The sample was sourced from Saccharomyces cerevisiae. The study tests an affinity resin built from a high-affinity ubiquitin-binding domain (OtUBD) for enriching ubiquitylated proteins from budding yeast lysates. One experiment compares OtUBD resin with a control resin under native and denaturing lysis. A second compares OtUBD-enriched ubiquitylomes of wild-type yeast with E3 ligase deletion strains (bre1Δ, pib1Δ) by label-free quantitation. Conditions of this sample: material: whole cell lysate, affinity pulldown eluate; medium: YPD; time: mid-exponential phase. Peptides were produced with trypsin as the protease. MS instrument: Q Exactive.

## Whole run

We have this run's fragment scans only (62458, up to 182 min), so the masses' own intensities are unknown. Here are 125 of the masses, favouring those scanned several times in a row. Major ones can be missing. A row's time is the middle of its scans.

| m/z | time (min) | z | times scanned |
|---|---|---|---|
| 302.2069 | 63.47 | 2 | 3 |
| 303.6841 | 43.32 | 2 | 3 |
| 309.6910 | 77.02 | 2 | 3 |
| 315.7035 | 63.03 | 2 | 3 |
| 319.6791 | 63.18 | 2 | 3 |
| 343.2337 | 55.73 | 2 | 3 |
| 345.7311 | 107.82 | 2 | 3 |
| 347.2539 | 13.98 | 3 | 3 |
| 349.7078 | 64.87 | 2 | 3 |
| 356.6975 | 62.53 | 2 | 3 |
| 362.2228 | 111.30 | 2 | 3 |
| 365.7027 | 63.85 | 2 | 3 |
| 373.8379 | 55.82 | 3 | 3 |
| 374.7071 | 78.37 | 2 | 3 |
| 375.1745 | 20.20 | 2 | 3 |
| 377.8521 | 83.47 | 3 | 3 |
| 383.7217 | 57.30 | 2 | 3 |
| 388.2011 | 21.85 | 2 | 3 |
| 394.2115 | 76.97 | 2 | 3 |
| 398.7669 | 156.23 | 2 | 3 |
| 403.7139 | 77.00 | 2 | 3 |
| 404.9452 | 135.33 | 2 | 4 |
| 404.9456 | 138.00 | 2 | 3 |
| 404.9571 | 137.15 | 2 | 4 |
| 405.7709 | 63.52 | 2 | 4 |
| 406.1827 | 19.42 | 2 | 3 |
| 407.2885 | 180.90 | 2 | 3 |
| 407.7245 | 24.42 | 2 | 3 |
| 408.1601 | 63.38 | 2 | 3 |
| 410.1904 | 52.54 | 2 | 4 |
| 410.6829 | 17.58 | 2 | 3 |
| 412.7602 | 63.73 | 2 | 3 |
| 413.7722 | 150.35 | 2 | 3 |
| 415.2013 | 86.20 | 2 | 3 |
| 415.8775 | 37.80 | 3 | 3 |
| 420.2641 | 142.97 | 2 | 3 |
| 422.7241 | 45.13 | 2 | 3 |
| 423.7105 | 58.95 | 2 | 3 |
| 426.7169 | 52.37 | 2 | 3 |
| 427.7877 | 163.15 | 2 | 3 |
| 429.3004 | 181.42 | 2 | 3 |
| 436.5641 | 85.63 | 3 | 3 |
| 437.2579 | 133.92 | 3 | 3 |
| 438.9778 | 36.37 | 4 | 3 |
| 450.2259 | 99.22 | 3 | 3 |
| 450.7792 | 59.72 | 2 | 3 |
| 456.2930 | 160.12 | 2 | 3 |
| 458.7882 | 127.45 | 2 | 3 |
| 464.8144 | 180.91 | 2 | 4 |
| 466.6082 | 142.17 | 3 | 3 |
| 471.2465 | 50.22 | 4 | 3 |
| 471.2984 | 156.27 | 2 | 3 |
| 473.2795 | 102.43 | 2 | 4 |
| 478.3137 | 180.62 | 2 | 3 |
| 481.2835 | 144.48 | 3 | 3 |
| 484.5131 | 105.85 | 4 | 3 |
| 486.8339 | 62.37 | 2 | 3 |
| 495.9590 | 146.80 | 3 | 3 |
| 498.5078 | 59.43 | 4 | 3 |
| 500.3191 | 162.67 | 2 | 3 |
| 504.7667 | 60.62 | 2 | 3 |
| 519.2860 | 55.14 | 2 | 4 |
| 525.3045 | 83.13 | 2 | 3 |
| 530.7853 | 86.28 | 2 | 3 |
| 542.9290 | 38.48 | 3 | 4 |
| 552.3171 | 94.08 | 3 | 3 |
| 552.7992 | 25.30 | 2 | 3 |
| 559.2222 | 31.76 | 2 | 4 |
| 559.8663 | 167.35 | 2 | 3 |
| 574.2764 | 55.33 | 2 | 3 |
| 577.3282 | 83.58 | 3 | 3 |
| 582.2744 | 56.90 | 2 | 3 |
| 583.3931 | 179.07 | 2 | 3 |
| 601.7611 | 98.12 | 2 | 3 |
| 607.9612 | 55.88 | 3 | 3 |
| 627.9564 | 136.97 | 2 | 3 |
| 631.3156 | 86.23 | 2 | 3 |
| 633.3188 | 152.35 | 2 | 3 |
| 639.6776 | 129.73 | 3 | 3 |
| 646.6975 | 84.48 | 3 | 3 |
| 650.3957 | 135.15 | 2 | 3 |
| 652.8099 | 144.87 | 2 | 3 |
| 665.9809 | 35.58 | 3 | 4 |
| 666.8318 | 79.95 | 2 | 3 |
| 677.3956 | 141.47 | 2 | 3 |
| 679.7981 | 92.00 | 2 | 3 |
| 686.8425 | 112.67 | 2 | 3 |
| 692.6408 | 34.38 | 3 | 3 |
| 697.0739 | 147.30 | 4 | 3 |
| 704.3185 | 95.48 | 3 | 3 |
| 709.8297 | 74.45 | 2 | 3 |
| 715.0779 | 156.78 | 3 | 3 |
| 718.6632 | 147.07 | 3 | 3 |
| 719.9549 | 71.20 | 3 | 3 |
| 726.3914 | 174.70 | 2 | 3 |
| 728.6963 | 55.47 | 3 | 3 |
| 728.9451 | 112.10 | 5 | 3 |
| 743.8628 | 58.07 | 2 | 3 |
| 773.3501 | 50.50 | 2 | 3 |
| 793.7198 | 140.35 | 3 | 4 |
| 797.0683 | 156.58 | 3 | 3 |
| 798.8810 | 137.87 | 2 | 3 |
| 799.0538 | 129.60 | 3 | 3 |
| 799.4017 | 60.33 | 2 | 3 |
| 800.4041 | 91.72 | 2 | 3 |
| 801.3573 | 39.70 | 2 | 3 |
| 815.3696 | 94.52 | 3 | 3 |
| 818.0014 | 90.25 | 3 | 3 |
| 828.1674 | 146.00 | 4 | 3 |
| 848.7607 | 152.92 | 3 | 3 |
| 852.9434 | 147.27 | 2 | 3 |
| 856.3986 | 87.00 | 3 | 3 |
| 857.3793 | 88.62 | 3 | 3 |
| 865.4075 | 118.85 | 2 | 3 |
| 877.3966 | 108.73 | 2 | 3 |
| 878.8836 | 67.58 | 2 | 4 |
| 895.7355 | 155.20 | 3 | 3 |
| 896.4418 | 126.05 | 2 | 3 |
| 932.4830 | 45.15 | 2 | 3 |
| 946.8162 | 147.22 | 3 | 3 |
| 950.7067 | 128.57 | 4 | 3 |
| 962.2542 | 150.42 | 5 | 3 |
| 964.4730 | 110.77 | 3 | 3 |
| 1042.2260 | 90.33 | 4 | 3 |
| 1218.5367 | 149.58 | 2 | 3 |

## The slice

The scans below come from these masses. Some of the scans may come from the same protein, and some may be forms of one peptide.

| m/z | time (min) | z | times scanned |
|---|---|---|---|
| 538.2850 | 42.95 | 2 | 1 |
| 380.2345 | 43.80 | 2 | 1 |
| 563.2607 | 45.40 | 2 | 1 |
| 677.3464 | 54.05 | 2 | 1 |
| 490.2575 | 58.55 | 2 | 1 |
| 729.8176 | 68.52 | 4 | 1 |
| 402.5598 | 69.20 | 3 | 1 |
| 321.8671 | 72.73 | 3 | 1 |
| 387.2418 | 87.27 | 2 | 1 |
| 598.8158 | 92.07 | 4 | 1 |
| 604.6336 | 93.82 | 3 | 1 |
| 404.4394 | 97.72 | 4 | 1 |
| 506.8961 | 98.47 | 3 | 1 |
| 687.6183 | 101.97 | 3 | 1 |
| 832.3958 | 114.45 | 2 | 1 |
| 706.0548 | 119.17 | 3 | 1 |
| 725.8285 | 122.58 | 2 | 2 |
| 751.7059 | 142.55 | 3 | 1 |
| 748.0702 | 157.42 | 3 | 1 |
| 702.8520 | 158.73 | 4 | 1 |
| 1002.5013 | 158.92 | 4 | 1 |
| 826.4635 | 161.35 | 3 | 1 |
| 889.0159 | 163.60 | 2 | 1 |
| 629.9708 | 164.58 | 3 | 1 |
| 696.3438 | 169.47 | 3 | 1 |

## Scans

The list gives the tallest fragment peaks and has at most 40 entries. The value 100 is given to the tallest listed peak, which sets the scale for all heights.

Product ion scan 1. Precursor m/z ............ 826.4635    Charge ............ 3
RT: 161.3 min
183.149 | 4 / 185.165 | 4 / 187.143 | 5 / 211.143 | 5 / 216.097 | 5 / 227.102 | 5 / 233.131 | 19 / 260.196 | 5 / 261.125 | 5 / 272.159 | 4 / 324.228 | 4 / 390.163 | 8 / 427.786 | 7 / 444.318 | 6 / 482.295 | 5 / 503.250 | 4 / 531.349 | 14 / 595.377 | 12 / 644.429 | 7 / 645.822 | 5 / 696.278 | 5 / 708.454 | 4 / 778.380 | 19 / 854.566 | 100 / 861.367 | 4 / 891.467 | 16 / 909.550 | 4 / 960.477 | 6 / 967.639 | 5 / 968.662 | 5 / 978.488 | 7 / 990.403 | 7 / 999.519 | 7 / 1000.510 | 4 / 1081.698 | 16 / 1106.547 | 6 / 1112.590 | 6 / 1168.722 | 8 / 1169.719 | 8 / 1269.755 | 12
Putative peptide: M(+15.99)LKPEYLSQTTSNLPLLSALLK via the M+1 peak
Certainty: secure, 99%
From: Mitochondrial MYO2 receptor-related protein 1 (MMR1, Q06324)
Interpreted peaks:
y2: 260.196
y3++: 187.143
y4: 444.318
y5: 531.349
y6: 644.429
y8: 854.566
y8++: 427.786
y9: 967.639
y10: 1081.698
y11: 1168.722
y12: 1269.755
b2: 261.125
b6: 778.380
b7: 891.467
b8: 978.488
b9: 1106.547
b8-H2O: 960.477
b11-H2O++: 645.822
a2: 233.131
internal-LP-CO: 183.149
internal-LP: 211.143
internal-SQ: 216.097
internal-PE: 227.102
internal-LSA: 272.159
internal-LPL: 324.228
internal-PEY: 390.163
internal-PLLSA: 482.295
internal-PEYL: 503.250
internal-PLLSAL: 595.377
y11 13C: 1169.719

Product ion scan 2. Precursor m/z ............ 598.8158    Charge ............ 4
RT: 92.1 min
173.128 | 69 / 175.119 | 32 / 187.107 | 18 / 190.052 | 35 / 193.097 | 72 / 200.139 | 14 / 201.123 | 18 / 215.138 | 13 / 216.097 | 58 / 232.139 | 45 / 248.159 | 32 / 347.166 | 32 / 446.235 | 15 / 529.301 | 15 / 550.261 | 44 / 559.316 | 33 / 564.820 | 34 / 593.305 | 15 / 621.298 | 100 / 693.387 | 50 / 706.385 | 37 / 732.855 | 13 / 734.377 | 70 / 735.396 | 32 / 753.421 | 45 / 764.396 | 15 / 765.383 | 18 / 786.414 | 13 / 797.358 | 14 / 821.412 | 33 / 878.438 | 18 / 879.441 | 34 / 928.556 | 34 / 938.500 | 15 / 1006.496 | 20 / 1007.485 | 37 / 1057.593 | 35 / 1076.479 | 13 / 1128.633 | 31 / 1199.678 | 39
Putative peptide: YRTEALSGESVAAESIRPNLTK
Certainty: secure, 99%
From: Cell division control protein 11 (CDC11, P32458)
Interpreted peaks:
y2: 248.159
y8: 928.556
y9: 1057.593
y9++: 529.301
y10: 1128.633
y10++: 564.820
y11: 1199.678
y13++: 693.387
y15++: 786.414
b4: 550.261
b5: 621.298
b6: 734.377
b7: 821.412
b8: 878.438
b9: 1007.485
b14++: 732.855
b10-H2O: 1076.479
a5: 593.305
a6: 706.385
internal-LS-CO: 173.128
internal-SV: 187.107
internal-LS: 201.123
internal-LT: 215.138

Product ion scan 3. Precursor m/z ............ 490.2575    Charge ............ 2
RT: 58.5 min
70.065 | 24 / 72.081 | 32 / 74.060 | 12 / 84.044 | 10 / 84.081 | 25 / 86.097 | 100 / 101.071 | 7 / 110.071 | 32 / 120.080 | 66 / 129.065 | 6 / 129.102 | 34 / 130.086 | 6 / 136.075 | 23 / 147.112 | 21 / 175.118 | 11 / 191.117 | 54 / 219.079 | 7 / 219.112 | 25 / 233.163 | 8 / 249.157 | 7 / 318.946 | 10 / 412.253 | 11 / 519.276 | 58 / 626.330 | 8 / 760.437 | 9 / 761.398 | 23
Putative peptide: AFLEPSTSK
Certainty: probable, 90%
From: DOCK-like protein 1 (DCK1, Q06409)
Interpreted peaks:
y1: 147.112
y5: 519.276
y7: 761.398
b2: 219.112
y1-H2O: 129.102
y1-NH3: 130.086
a2: 191.117
immonium P: 70.065
immonium T: 74.060
immonium E-H2O: 84.044
immonium K-NH3: 84.081
immonium L/I: 86.097
immonium F: 120.080

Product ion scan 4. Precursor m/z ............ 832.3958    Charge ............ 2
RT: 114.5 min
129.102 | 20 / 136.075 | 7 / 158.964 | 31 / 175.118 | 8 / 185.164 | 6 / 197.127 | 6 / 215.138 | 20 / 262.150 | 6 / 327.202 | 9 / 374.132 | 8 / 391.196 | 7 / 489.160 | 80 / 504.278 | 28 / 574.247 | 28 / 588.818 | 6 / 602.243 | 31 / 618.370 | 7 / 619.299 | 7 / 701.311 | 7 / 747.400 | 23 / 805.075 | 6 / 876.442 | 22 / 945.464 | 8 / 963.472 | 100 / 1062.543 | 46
Putative peptide: (-17.03)-QFDDLVSEKDEISR
Certainty: secure, 99%
From: Myosin-1 (MYO1, P08964)
Interpreted peaks:
y1: 175.118
y2: 262.150
y4: 504.278
y5: 619.299
y6: 747.400
y7: 876.442
y8: 963.472
y9: 1062.543
b3: 374.132
b4: 489.160
b5: 602.243
b6: 701.311
y8-H2O: 945.464
a5: 574.247

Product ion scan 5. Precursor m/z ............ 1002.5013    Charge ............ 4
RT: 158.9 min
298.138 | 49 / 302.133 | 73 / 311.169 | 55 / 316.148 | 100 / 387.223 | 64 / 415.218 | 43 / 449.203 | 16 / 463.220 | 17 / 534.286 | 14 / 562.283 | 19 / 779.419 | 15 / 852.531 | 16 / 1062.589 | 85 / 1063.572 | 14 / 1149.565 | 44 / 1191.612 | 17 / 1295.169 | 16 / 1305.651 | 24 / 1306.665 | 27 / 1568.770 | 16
Putative peptide: ISDVFPVNPSTFDKVENMSELTHLNEPSVLYNLEK via the M+1 peak
Certainty: uncertain, 55%
From: Myosin-1 (MYO1, P08964), if the peptide is right
Interpreted peaks:
y6: 779.419
y9: 1062.589
y10: 1191.612
y11: 1305.651
b3: 316.148
b4: 415.218
b5: 562.283
b3-H2O: 298.138
a4: 387.223
a5: 534.286
internal-SDV: 302.133
internal-PVN: 311.169
y11 13C: 1306.665

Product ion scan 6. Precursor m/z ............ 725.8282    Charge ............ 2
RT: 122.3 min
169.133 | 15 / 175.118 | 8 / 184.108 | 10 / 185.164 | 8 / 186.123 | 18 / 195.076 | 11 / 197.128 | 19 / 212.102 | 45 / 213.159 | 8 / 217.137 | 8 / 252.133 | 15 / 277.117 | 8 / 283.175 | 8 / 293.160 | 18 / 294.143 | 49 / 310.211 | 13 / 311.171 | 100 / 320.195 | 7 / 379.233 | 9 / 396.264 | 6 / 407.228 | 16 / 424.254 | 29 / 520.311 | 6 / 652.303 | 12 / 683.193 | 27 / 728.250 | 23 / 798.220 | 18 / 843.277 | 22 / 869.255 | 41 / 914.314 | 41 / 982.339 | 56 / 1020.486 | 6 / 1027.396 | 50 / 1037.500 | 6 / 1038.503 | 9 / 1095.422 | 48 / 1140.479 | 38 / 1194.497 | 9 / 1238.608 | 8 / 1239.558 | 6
Putative peptide: no confident match

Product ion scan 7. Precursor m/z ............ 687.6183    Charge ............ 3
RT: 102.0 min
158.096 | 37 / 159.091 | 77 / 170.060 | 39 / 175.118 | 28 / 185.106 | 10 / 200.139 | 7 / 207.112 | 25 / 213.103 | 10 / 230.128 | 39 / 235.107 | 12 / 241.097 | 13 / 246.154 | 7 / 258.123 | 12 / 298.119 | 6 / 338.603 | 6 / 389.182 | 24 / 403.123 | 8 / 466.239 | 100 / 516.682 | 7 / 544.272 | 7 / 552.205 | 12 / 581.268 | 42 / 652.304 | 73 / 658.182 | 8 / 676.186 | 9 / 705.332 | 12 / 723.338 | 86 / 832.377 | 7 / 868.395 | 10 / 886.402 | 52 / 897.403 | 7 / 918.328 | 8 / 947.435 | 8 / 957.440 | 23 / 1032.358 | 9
Putative peptide: not identified

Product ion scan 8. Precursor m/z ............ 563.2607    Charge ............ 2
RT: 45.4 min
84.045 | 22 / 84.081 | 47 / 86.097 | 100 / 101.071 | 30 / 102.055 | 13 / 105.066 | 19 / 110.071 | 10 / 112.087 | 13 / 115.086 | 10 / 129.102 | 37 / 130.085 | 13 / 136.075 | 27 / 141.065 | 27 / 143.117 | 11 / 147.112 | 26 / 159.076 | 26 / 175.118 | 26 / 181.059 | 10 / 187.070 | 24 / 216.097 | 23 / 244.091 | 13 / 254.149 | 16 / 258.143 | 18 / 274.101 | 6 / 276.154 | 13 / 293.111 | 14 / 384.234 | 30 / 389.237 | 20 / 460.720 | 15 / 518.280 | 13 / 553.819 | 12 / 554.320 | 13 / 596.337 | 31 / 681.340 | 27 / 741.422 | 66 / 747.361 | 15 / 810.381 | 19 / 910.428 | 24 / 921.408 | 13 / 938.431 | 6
Putative peptide: ADQEYEIEK via the M+1 peak
Certainty: probable, 90%
From: V-type proton ATPase subunit E (VMA4, P22203)
Interpreted peaks:
y1: 147.112
y2: 276.154
y3: 389.237
y4: 518.280
y5: 681.340
y6: 810.381
y7: 938.431
b2: 187.070
y1-H2O: 129.102
y1-NH3: 130.085
y2-H2O: 258.143
y7-NH3: 921.408
y7-H2O++: 460.720
a2: 159.076
internal-DQ-CO: 216.097
internal-DQ: 244.091
internal-EY: 293.111
immonium E-H2O: 84.045
immonium K-NH3: 84.081
immonium L/I: 86.097
immonium Q: 101.071
immonium E: 102.055
immonium Y: 136.075

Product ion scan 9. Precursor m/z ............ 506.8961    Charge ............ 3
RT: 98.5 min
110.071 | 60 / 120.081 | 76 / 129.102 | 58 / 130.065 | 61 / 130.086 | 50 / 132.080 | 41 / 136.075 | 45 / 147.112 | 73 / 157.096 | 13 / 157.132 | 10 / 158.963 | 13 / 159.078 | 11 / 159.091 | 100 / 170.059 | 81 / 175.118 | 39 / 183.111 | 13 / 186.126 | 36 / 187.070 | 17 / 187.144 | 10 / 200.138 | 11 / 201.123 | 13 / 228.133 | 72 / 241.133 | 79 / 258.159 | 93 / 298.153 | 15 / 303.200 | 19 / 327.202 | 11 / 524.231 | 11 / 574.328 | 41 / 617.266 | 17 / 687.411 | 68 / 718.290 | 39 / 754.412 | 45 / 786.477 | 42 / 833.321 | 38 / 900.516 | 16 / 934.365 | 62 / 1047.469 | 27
Putative peptide: WVGEITDHC(+45.99)EGVK
Certainty: secure, 99%
From: GTP-binding protein RHO3 (RHO3, Q00245)
Interpreted peaks:
y1: 147.112
y3: 303.200
y6: 718.290
y7: 833.321
y8: 934.365
y9: 1047.469
y9++: 524.231
y11++: 617.266
y1-H2O: 129.102
y1-NH3: 130.086
a2: 258.159
immonium H: 110.071
immonium W: 159.091

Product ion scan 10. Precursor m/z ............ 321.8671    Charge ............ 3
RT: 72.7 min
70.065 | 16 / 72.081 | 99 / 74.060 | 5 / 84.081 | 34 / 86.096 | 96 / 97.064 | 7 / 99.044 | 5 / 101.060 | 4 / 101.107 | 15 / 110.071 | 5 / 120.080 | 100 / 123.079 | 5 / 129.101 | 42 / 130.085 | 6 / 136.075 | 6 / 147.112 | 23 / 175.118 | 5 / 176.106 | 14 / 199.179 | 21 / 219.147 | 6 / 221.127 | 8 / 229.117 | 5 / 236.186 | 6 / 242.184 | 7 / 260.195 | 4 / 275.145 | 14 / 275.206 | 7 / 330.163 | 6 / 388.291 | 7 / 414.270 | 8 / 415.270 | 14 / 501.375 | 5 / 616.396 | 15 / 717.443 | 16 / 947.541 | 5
Putative peptide: VFTDIIKK
Certainty: secure, 99%
From: Protein MON2 (MON2, P48563)
Interpreted peaks:
y1: 147.112
y1++: 74.060
y2: 275.206
y3: 388.291
y4: 501.375
y5: 616.396
y6: 717.443
y1-H2O: 129.101
y1-NH3: 130.085
a2: 219.147
internal-DI: 229.117
internal-IK: 242.184
internal-TDI: 330.163
immonium V: 72.081
immonium K-NH3: 84.081
immonium L/I: 86.096
immonium K: 101.107
immonium F: 120.080

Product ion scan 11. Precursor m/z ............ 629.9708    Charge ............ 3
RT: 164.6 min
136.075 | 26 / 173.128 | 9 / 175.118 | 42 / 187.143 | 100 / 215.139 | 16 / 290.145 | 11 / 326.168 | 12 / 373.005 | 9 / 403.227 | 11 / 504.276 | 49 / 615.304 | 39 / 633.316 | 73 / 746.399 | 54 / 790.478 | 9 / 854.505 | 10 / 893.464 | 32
Putative peptide: SKGPLDC(+45.99)FTFLETIDR
Certainty: probable, 90%
From: AP-3 complex subunit mu (APM3, P38153)
Interpreted peaks:
y1: 175.118
y2: 290.145
y3: 403.227
y4: 504.276
y5: 633.316
y6: 746.399
y7: 893.464
y5-H2O: 615.304
internal-TI-CO: 187.143
internal-TI: 215.139
internal-PLD: 326.168

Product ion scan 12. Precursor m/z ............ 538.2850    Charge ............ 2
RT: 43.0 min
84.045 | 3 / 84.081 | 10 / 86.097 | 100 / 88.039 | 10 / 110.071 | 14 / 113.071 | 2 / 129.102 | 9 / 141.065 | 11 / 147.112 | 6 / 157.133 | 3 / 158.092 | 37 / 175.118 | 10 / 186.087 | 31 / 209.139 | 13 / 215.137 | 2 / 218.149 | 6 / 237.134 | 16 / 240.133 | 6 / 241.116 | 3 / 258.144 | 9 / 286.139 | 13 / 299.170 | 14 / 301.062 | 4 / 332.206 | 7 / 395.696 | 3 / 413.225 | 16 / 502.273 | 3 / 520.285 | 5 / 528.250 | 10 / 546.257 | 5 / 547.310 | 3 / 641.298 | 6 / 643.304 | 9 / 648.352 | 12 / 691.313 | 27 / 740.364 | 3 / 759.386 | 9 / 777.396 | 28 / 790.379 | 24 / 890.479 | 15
Putative peptide: NAIETTEVAK
Certainty: secure, 99%
From: Calcineurin subunit B (CNB1, P25296)
Interpreted peaks:
y1: 147.112
y2: 218.149
y5: 547.310
y6: 648.352
y7: 777.396
y8: 890.479
b2: 186.087
b3: 299.170
y1-H2O: 129.102
y7-H2O: 759.386
a2: 158.092
immonium E-H2O: 84.045
immonium K-NH3: 84.081
immonium L/I: 86.097

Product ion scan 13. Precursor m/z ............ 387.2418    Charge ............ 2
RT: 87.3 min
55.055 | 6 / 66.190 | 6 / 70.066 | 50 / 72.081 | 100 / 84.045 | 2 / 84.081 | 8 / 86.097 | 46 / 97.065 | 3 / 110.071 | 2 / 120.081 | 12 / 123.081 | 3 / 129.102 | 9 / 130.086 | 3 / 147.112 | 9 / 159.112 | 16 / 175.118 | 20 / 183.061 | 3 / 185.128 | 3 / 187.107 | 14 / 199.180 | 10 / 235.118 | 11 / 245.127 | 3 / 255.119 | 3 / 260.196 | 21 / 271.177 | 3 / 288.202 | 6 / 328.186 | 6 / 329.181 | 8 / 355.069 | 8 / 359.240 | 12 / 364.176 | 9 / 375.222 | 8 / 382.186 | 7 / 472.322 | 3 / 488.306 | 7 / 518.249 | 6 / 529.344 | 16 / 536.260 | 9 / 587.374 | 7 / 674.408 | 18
Putative peptide: VSVLDLK
Certainty: secure, 99%
From: Mitochondrial MYO2 receptor-related protein 1 (MMR1, Q06324)
Interpreted peaks:
y1: 147.112
y2: 260.196
y3: 375.222
y4: 488.306
y5: 587.374
y6: 674.408
b2: 187.107
y1-H2O: 129.102
y1-NH3: 130.086
a2: 159.112
internal-VLD: 328.186
immonium V: 72.081
immonium K-NH3: 84.081
immonium L/I: 86.097

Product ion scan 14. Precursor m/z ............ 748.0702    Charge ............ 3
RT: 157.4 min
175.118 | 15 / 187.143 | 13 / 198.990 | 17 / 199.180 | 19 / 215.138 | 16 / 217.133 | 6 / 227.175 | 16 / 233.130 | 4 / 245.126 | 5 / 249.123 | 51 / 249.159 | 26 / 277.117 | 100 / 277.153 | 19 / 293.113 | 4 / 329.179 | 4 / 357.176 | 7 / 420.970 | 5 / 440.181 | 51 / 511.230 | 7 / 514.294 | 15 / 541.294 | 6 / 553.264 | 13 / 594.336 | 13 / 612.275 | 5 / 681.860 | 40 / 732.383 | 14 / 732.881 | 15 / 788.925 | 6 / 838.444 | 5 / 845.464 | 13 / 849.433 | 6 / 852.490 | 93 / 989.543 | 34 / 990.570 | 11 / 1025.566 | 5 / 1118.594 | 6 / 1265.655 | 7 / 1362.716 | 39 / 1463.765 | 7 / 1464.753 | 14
Putative peptide: FEYIIITPFEHPQLPLER
Certainty: secure, 99%
From: Glycerophosphocholine phosphodiesterase GDE1 (GDE1, Q02979)
Interpreted peaks:
y1: 175.118
y4: 514.294
y7: 852.490
y8: 989.543
y9: 1118.594
y10: 1265.655
y11: 1362.716
y11++: 681.860
y12: 1463.765
y12++: 732.383
y13++: 788.925
y14++: 845.464
b2: 277.117
b3: 440.181
b4: 553.264
a2: 249.123
internal-IT-CO: 187.143
internal-II-CO: 199.180
internal-IT: 215.138
internal-PF-CO: 217.133
internal-II: 227.175
internal-PF: 245.126
internal-YI-CO: 249.159
internal-YI: 277.153
internal-EY: 293.113
internal-PFEH: 511.230
y12++ 13C: 732.881

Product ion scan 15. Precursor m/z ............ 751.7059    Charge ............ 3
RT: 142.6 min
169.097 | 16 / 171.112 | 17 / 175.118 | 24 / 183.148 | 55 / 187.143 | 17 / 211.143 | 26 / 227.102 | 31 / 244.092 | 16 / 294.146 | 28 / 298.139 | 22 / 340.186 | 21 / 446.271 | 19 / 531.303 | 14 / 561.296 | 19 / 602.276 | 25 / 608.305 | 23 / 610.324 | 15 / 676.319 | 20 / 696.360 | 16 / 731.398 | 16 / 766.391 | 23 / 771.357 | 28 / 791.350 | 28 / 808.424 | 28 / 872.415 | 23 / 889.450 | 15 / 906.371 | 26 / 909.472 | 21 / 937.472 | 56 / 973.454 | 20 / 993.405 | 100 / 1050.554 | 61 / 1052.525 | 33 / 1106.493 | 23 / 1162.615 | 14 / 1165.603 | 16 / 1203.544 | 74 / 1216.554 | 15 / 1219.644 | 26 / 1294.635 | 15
Putative peptide: KGTVFQFEIPISDDDDSALR
Certainty: secure, 99%
From: RNases MRP/P 32.9 kDa subunit (POP4, P38336)
Interpreted peaks:
y1: 175.118
y4: 446.271
y5: 561.296
y6: 676.319
y7: 791.350
y8: 906.371
y9: 993.405
y10: 1106.493
y11: 1203.544
y11++: 602.276
b7: 808.424
b8: 937.472
b9: 1050.554
b2-NH3: 169.097
a8: 909.472
internal-IP-CO: 183.148
internal-IP: 211.143
internal-EIP: 340.186

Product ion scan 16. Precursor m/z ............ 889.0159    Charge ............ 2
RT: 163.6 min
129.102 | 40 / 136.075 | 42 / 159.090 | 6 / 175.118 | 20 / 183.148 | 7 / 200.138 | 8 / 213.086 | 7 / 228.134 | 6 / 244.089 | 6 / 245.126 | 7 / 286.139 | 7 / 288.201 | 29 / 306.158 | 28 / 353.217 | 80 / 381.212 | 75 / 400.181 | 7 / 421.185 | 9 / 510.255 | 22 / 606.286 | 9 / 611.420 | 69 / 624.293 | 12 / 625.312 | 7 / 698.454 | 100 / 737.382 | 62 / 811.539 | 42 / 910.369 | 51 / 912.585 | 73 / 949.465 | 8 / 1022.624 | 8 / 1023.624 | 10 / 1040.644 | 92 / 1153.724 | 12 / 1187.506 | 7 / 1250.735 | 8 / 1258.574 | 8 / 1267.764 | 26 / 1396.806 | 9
Putative peptide: (-17.03)-QIGVENLQTLSPLILR
Certainty: secure, 99%
From: Protein MON2 (MON2, P48563)
Interpreted peaks:
y1: 175.118
y2: 288.201
y5: 611.420
y6: 698.454
y7: 811.539
y8: 912.585
y9: 1040.644
y10: 1153.724
y11: 1267.764
y12: 1396.806
b4: 381.212
b5: 510.255
b6: 624.293
b7: 737.382
y9-H2O: 1022.624
y9-NH3: 1023.624
y11-NH3: 1250.735
b6-H2O: 606.286
b9-NH3: 949.465
a4: 353.217
internal-NL-CO: 200.138
internal-NL: 228.134
internal-EN: 244.089
internal-GVE: 286.139
internal-GVEN: 400.181

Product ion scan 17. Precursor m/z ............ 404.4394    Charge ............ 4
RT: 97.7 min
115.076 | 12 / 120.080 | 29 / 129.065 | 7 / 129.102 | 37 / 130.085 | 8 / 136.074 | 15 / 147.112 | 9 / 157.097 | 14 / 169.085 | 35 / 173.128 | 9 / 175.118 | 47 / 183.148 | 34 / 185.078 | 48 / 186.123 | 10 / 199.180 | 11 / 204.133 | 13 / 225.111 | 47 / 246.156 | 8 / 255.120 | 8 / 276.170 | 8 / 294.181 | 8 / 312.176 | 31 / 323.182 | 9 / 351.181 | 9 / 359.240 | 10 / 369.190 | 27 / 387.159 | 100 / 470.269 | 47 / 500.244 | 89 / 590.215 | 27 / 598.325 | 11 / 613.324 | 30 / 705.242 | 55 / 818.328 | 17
Putative peptide: RDDILSPIDC(+45.99)EHR
Certainty: secure, 99%
From: tRNA threonylcarbamoyladenosine dehydratase 1 (TCD1, P38756)
Interpreted peaks:
y1: 175.118
y2: 312.176
y4: 590.215
y5: 705.242
y6: 818.328
b3: 387.159
b4: 500.244
b5: 613.324
b3-H2O++: 185.078

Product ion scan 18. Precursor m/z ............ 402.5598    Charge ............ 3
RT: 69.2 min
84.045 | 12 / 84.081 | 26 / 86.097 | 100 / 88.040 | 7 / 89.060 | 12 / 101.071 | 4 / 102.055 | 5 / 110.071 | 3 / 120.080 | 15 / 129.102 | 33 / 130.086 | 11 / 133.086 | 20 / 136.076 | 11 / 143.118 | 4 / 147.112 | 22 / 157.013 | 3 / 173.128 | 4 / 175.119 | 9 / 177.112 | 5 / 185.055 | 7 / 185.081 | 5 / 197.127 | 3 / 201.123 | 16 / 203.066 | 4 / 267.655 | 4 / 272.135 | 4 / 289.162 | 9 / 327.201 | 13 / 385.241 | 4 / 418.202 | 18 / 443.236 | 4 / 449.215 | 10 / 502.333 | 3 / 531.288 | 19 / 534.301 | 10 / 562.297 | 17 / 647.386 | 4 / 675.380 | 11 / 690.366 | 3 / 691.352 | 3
Putative peptide: YREILLENR
Certainty: secure, 99%
From: Protein MON2 (MON2, P48563)
Interpreted peaks:
y1: 175.119
y2: 289.162
y3: 418.202
y4: 531.288
b3: 449.215
b4: 562.297
b5: 675.380
y2-NH3: 272.135
a4: 534.301
a5: 647.386
immonium E-H2O: 84.045
immonium L/I: 86.097
immonium E: 102.055
immonium Y: 136.076

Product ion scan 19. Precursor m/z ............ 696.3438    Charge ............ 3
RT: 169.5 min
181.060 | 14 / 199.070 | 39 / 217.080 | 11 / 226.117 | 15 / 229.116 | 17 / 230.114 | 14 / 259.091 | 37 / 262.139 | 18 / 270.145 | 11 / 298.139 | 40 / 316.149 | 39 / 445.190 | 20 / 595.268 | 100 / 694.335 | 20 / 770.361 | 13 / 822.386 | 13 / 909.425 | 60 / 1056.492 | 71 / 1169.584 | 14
Putative peptide: no peptide assigned

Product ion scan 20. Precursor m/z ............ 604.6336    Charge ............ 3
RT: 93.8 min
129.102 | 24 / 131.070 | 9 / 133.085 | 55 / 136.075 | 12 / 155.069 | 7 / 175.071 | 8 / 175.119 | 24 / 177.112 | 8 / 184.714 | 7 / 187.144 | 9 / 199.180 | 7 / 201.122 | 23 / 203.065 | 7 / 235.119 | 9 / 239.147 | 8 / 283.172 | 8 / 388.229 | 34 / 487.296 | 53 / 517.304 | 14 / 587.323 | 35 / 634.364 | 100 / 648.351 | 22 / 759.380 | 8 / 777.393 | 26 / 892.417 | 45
Putative peptide: unknown

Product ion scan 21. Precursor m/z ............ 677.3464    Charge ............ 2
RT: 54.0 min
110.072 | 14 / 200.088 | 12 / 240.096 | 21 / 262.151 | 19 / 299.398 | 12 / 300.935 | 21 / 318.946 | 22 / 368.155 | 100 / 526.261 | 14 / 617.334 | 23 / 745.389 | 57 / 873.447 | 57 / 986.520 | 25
Putative peptide: (-17.03)-QQQLQQNQISR
Certainty: secure, 99%
From: AP-3 complex subunit mu (APM3, P38153)
Interpreted peaks:
y2: 262.151
y5: 617.334
y6: 745.389
y7: 873.447
y8: 986.520
b2: 240.096
b3: 368.155

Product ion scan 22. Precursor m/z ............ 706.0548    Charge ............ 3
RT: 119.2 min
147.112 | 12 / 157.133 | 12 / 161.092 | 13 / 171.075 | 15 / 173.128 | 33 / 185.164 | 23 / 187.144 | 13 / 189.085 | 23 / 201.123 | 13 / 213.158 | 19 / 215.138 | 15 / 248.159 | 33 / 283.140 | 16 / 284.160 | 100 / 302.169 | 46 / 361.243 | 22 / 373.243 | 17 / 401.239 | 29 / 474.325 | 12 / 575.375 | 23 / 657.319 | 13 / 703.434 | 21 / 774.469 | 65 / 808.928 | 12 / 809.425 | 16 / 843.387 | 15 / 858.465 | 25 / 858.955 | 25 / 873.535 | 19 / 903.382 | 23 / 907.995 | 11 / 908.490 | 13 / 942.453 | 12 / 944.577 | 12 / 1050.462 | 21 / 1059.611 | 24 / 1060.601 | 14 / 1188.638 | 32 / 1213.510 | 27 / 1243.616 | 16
Putative peptide: STLVVDANKEDAVAQTLLTK
Certainty: secure, 99%
From: Glycerophosphocholine phosphodiesterase GDE1 (GDE1, Q02979)
Interpreted peaks:
y1: 147.112
y2: 248.159
y3: 361.243
y4: 474.325
y5: 575.375
y6: 703.434
y7: 774.469
y8: 873.535
y9: 944.577
y10: 1059.611
y11: 1188.638
y15++: 808.928
y16++: 858.465
y17++: 907.995
b2: 189.085
b3: 302.169
b4: 401.239
b12: 1243.616
b2-H2O: 171.075
b3-H2O: 284.160
a2: 161.092
a4: 373.243
internal-LV-CO: 185.164
internal-TL-CO: 187.144
internal-LV: 213.158
internal-TL: 215.138
y15++ 13C: 809.425
y17++ 13C: 908.490

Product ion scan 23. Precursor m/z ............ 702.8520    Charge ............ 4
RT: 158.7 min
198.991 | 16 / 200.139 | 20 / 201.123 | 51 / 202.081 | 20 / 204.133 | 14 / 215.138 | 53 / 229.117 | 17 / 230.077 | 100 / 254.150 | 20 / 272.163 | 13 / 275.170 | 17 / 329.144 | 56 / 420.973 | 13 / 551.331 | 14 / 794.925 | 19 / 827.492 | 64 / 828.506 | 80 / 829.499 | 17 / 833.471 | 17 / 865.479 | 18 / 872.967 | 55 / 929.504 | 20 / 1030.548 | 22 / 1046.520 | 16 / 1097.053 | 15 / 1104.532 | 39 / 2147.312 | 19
Putative peptide: NDVSAIC(+45.99)SNLGVDEKDFQTAILRPR via the M+1 peak
Certainty: probable, 90%
From: Myosin-1 (MYO1, P08964)
Interpreted peaks:
y9++: 551.331
y13++: 794.925
y15++: 872.967
y16++: 929.504
y19++: 1104.532
b2: 230.077
b3: 329.144
a2: 202.081

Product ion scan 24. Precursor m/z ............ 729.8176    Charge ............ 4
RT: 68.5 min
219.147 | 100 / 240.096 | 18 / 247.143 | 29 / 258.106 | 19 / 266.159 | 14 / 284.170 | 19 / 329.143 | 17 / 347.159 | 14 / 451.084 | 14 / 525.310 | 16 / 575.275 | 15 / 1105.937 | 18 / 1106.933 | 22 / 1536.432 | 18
Putative peptide: VFSTSAIDEDNENEHQDDTEDQIHK
Certainty: uncertain, 60%
From: Sterol esterase TGL1 (TGL1, P34163), if the peptide is right
Interpreted peaks:
y2: 284.170
y4: 525.310
y18++: 1105.937
b2: 247.143
y2-H2O: 266.159
b6-H2O: 575.275
a2: 219.147
internal-STSA: 347.159

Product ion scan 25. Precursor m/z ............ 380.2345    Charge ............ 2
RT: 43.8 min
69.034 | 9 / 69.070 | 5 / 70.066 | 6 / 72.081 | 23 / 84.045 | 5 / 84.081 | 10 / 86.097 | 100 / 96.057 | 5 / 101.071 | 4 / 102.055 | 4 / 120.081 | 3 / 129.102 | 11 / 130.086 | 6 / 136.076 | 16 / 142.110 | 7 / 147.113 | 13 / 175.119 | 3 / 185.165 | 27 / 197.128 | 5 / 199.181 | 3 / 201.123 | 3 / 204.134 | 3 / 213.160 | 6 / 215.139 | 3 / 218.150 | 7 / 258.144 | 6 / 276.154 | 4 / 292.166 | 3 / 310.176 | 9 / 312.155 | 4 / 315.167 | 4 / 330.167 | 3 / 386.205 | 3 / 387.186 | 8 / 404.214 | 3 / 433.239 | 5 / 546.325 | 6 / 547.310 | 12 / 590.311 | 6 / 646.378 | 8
Putative peptide: IVDTLAK
Certainty: probable, 90%
From: Sterol esterase TGL1 (TGL1, P34163)
Interpreted peaks:
y1: 147.113
y2: 218.150
y5: 547.310
y6: 646.378
b2: 213.160
y1-H2O: 129.102
y1-NH3: 130.086
y2-NH3: 201.123
b3-H2O: 310.176
a2: 185.165
internal-TL-H2O: 197.128
internal-TL: 215.139
internal-DTL-H2O: 312.155
internal-DTL: 330.167
immonium V: 72.081
immonium K-NH3: 84.081
immonium L/I: 86.097

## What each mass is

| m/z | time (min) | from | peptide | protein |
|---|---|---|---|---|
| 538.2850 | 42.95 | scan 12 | NAIETTEVAK | CNB1 |
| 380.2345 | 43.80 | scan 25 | IVDTLAK | TGL1 |
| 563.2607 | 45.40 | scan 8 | ADQEYEIEK via the M+1 peak | VMA4 |
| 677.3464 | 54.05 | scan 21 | (-17.03)-QQQLQQNQISR | APM3 |
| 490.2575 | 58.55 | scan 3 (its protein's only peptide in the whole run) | AFLEPSTSK | DCK1 (rests on one peptide) |
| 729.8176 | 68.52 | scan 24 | VFSTSAIDEDNENEHQDDTEDQIHK (uncertain) | TGL1, if the peptide is right |
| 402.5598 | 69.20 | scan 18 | YREILLENR | MON2 |
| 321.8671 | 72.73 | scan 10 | VFTDIIKK | MON2 |
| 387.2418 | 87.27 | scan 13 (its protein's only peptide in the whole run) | VSVLDLK | MMR1 (rests on one peptide) |
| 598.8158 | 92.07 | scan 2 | YRTEALSGESVAAESIRPNLTK | CDC11 |
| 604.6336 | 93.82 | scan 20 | unknown | - |
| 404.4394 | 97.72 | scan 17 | RDDILSPIDC(+45.99)EHR | TCD1 |
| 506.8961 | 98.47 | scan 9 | WVGEITDHC(+45.99)EGVK | RHO3 |
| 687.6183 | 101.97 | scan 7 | unknown | - |
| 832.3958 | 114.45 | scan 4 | (-17.03)-QFDDLVSEKDEISR | MYO1 |
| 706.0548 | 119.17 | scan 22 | STLVVDANKEDAVAQTLLTK | GDE1 |
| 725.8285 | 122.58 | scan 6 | unknown | - |
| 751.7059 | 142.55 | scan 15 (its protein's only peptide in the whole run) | KGTVFQFEIPISDDDDSALR | POP4 (rests on one peptide) |
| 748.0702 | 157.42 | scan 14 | FEYIIITPFEHPQLPLER | GDE1 |
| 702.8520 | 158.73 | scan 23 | NDVSAIC(+45.99)SNLGVDEKDFQTAILRPR via the M+1 peak | MYO1 |
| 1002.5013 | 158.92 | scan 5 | ISDVFPVNPSTFDKVENMSELTHLNEPSVLYNLEK via the M+1 peak (uncertain) | MYO1, if the peptide is right |
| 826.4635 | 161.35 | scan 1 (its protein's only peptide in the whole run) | M(+15.99)LKPEYLSQTTSNLPLLSALLK via the M+1 peak | MMR1 (rests on one peptide) |
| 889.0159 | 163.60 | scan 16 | (-17.03)-QIGVENLQTLSPLILR | MON2 |
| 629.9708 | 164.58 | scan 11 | SKGPLDC(+45.99)FTFLETIDR | APM3 |
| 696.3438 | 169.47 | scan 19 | unknown | - |

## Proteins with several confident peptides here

- Scans 1 and 13: 2 peptides of Mitochondrial MYO2 receptor-related protein 1 (MMR1, Q06324). These scans cover residues 96-117 and 413-419 of its 491 residues.
- Scans 4 and 23: 2 peptides of Myosin-1 (MYO1, P08964). These scans cover residues 382-406 and 932-945 of its 1928 residues. Scan 5 may belong here too.
- Scans 10, 16 and 18: 3 peptides of Protein MON2 (MON2, P48563). These scans cover residues 793-800, 1434-1442 and 1595-1610 of its 1636 residues.
- Scans 11 and 21: 2 peptides of AP-3 complex subunit mu (APM3, P38153). These scans cover residues 83-98 and 177-187 of its 483 residues.
- Scans 14 and 22: 2 peptides of Glycerophosphocholine phosphodiesterase GDE1 (GDE1, Q02979). These scans cover residues 120-139 and 844-861 of its 1223 residues.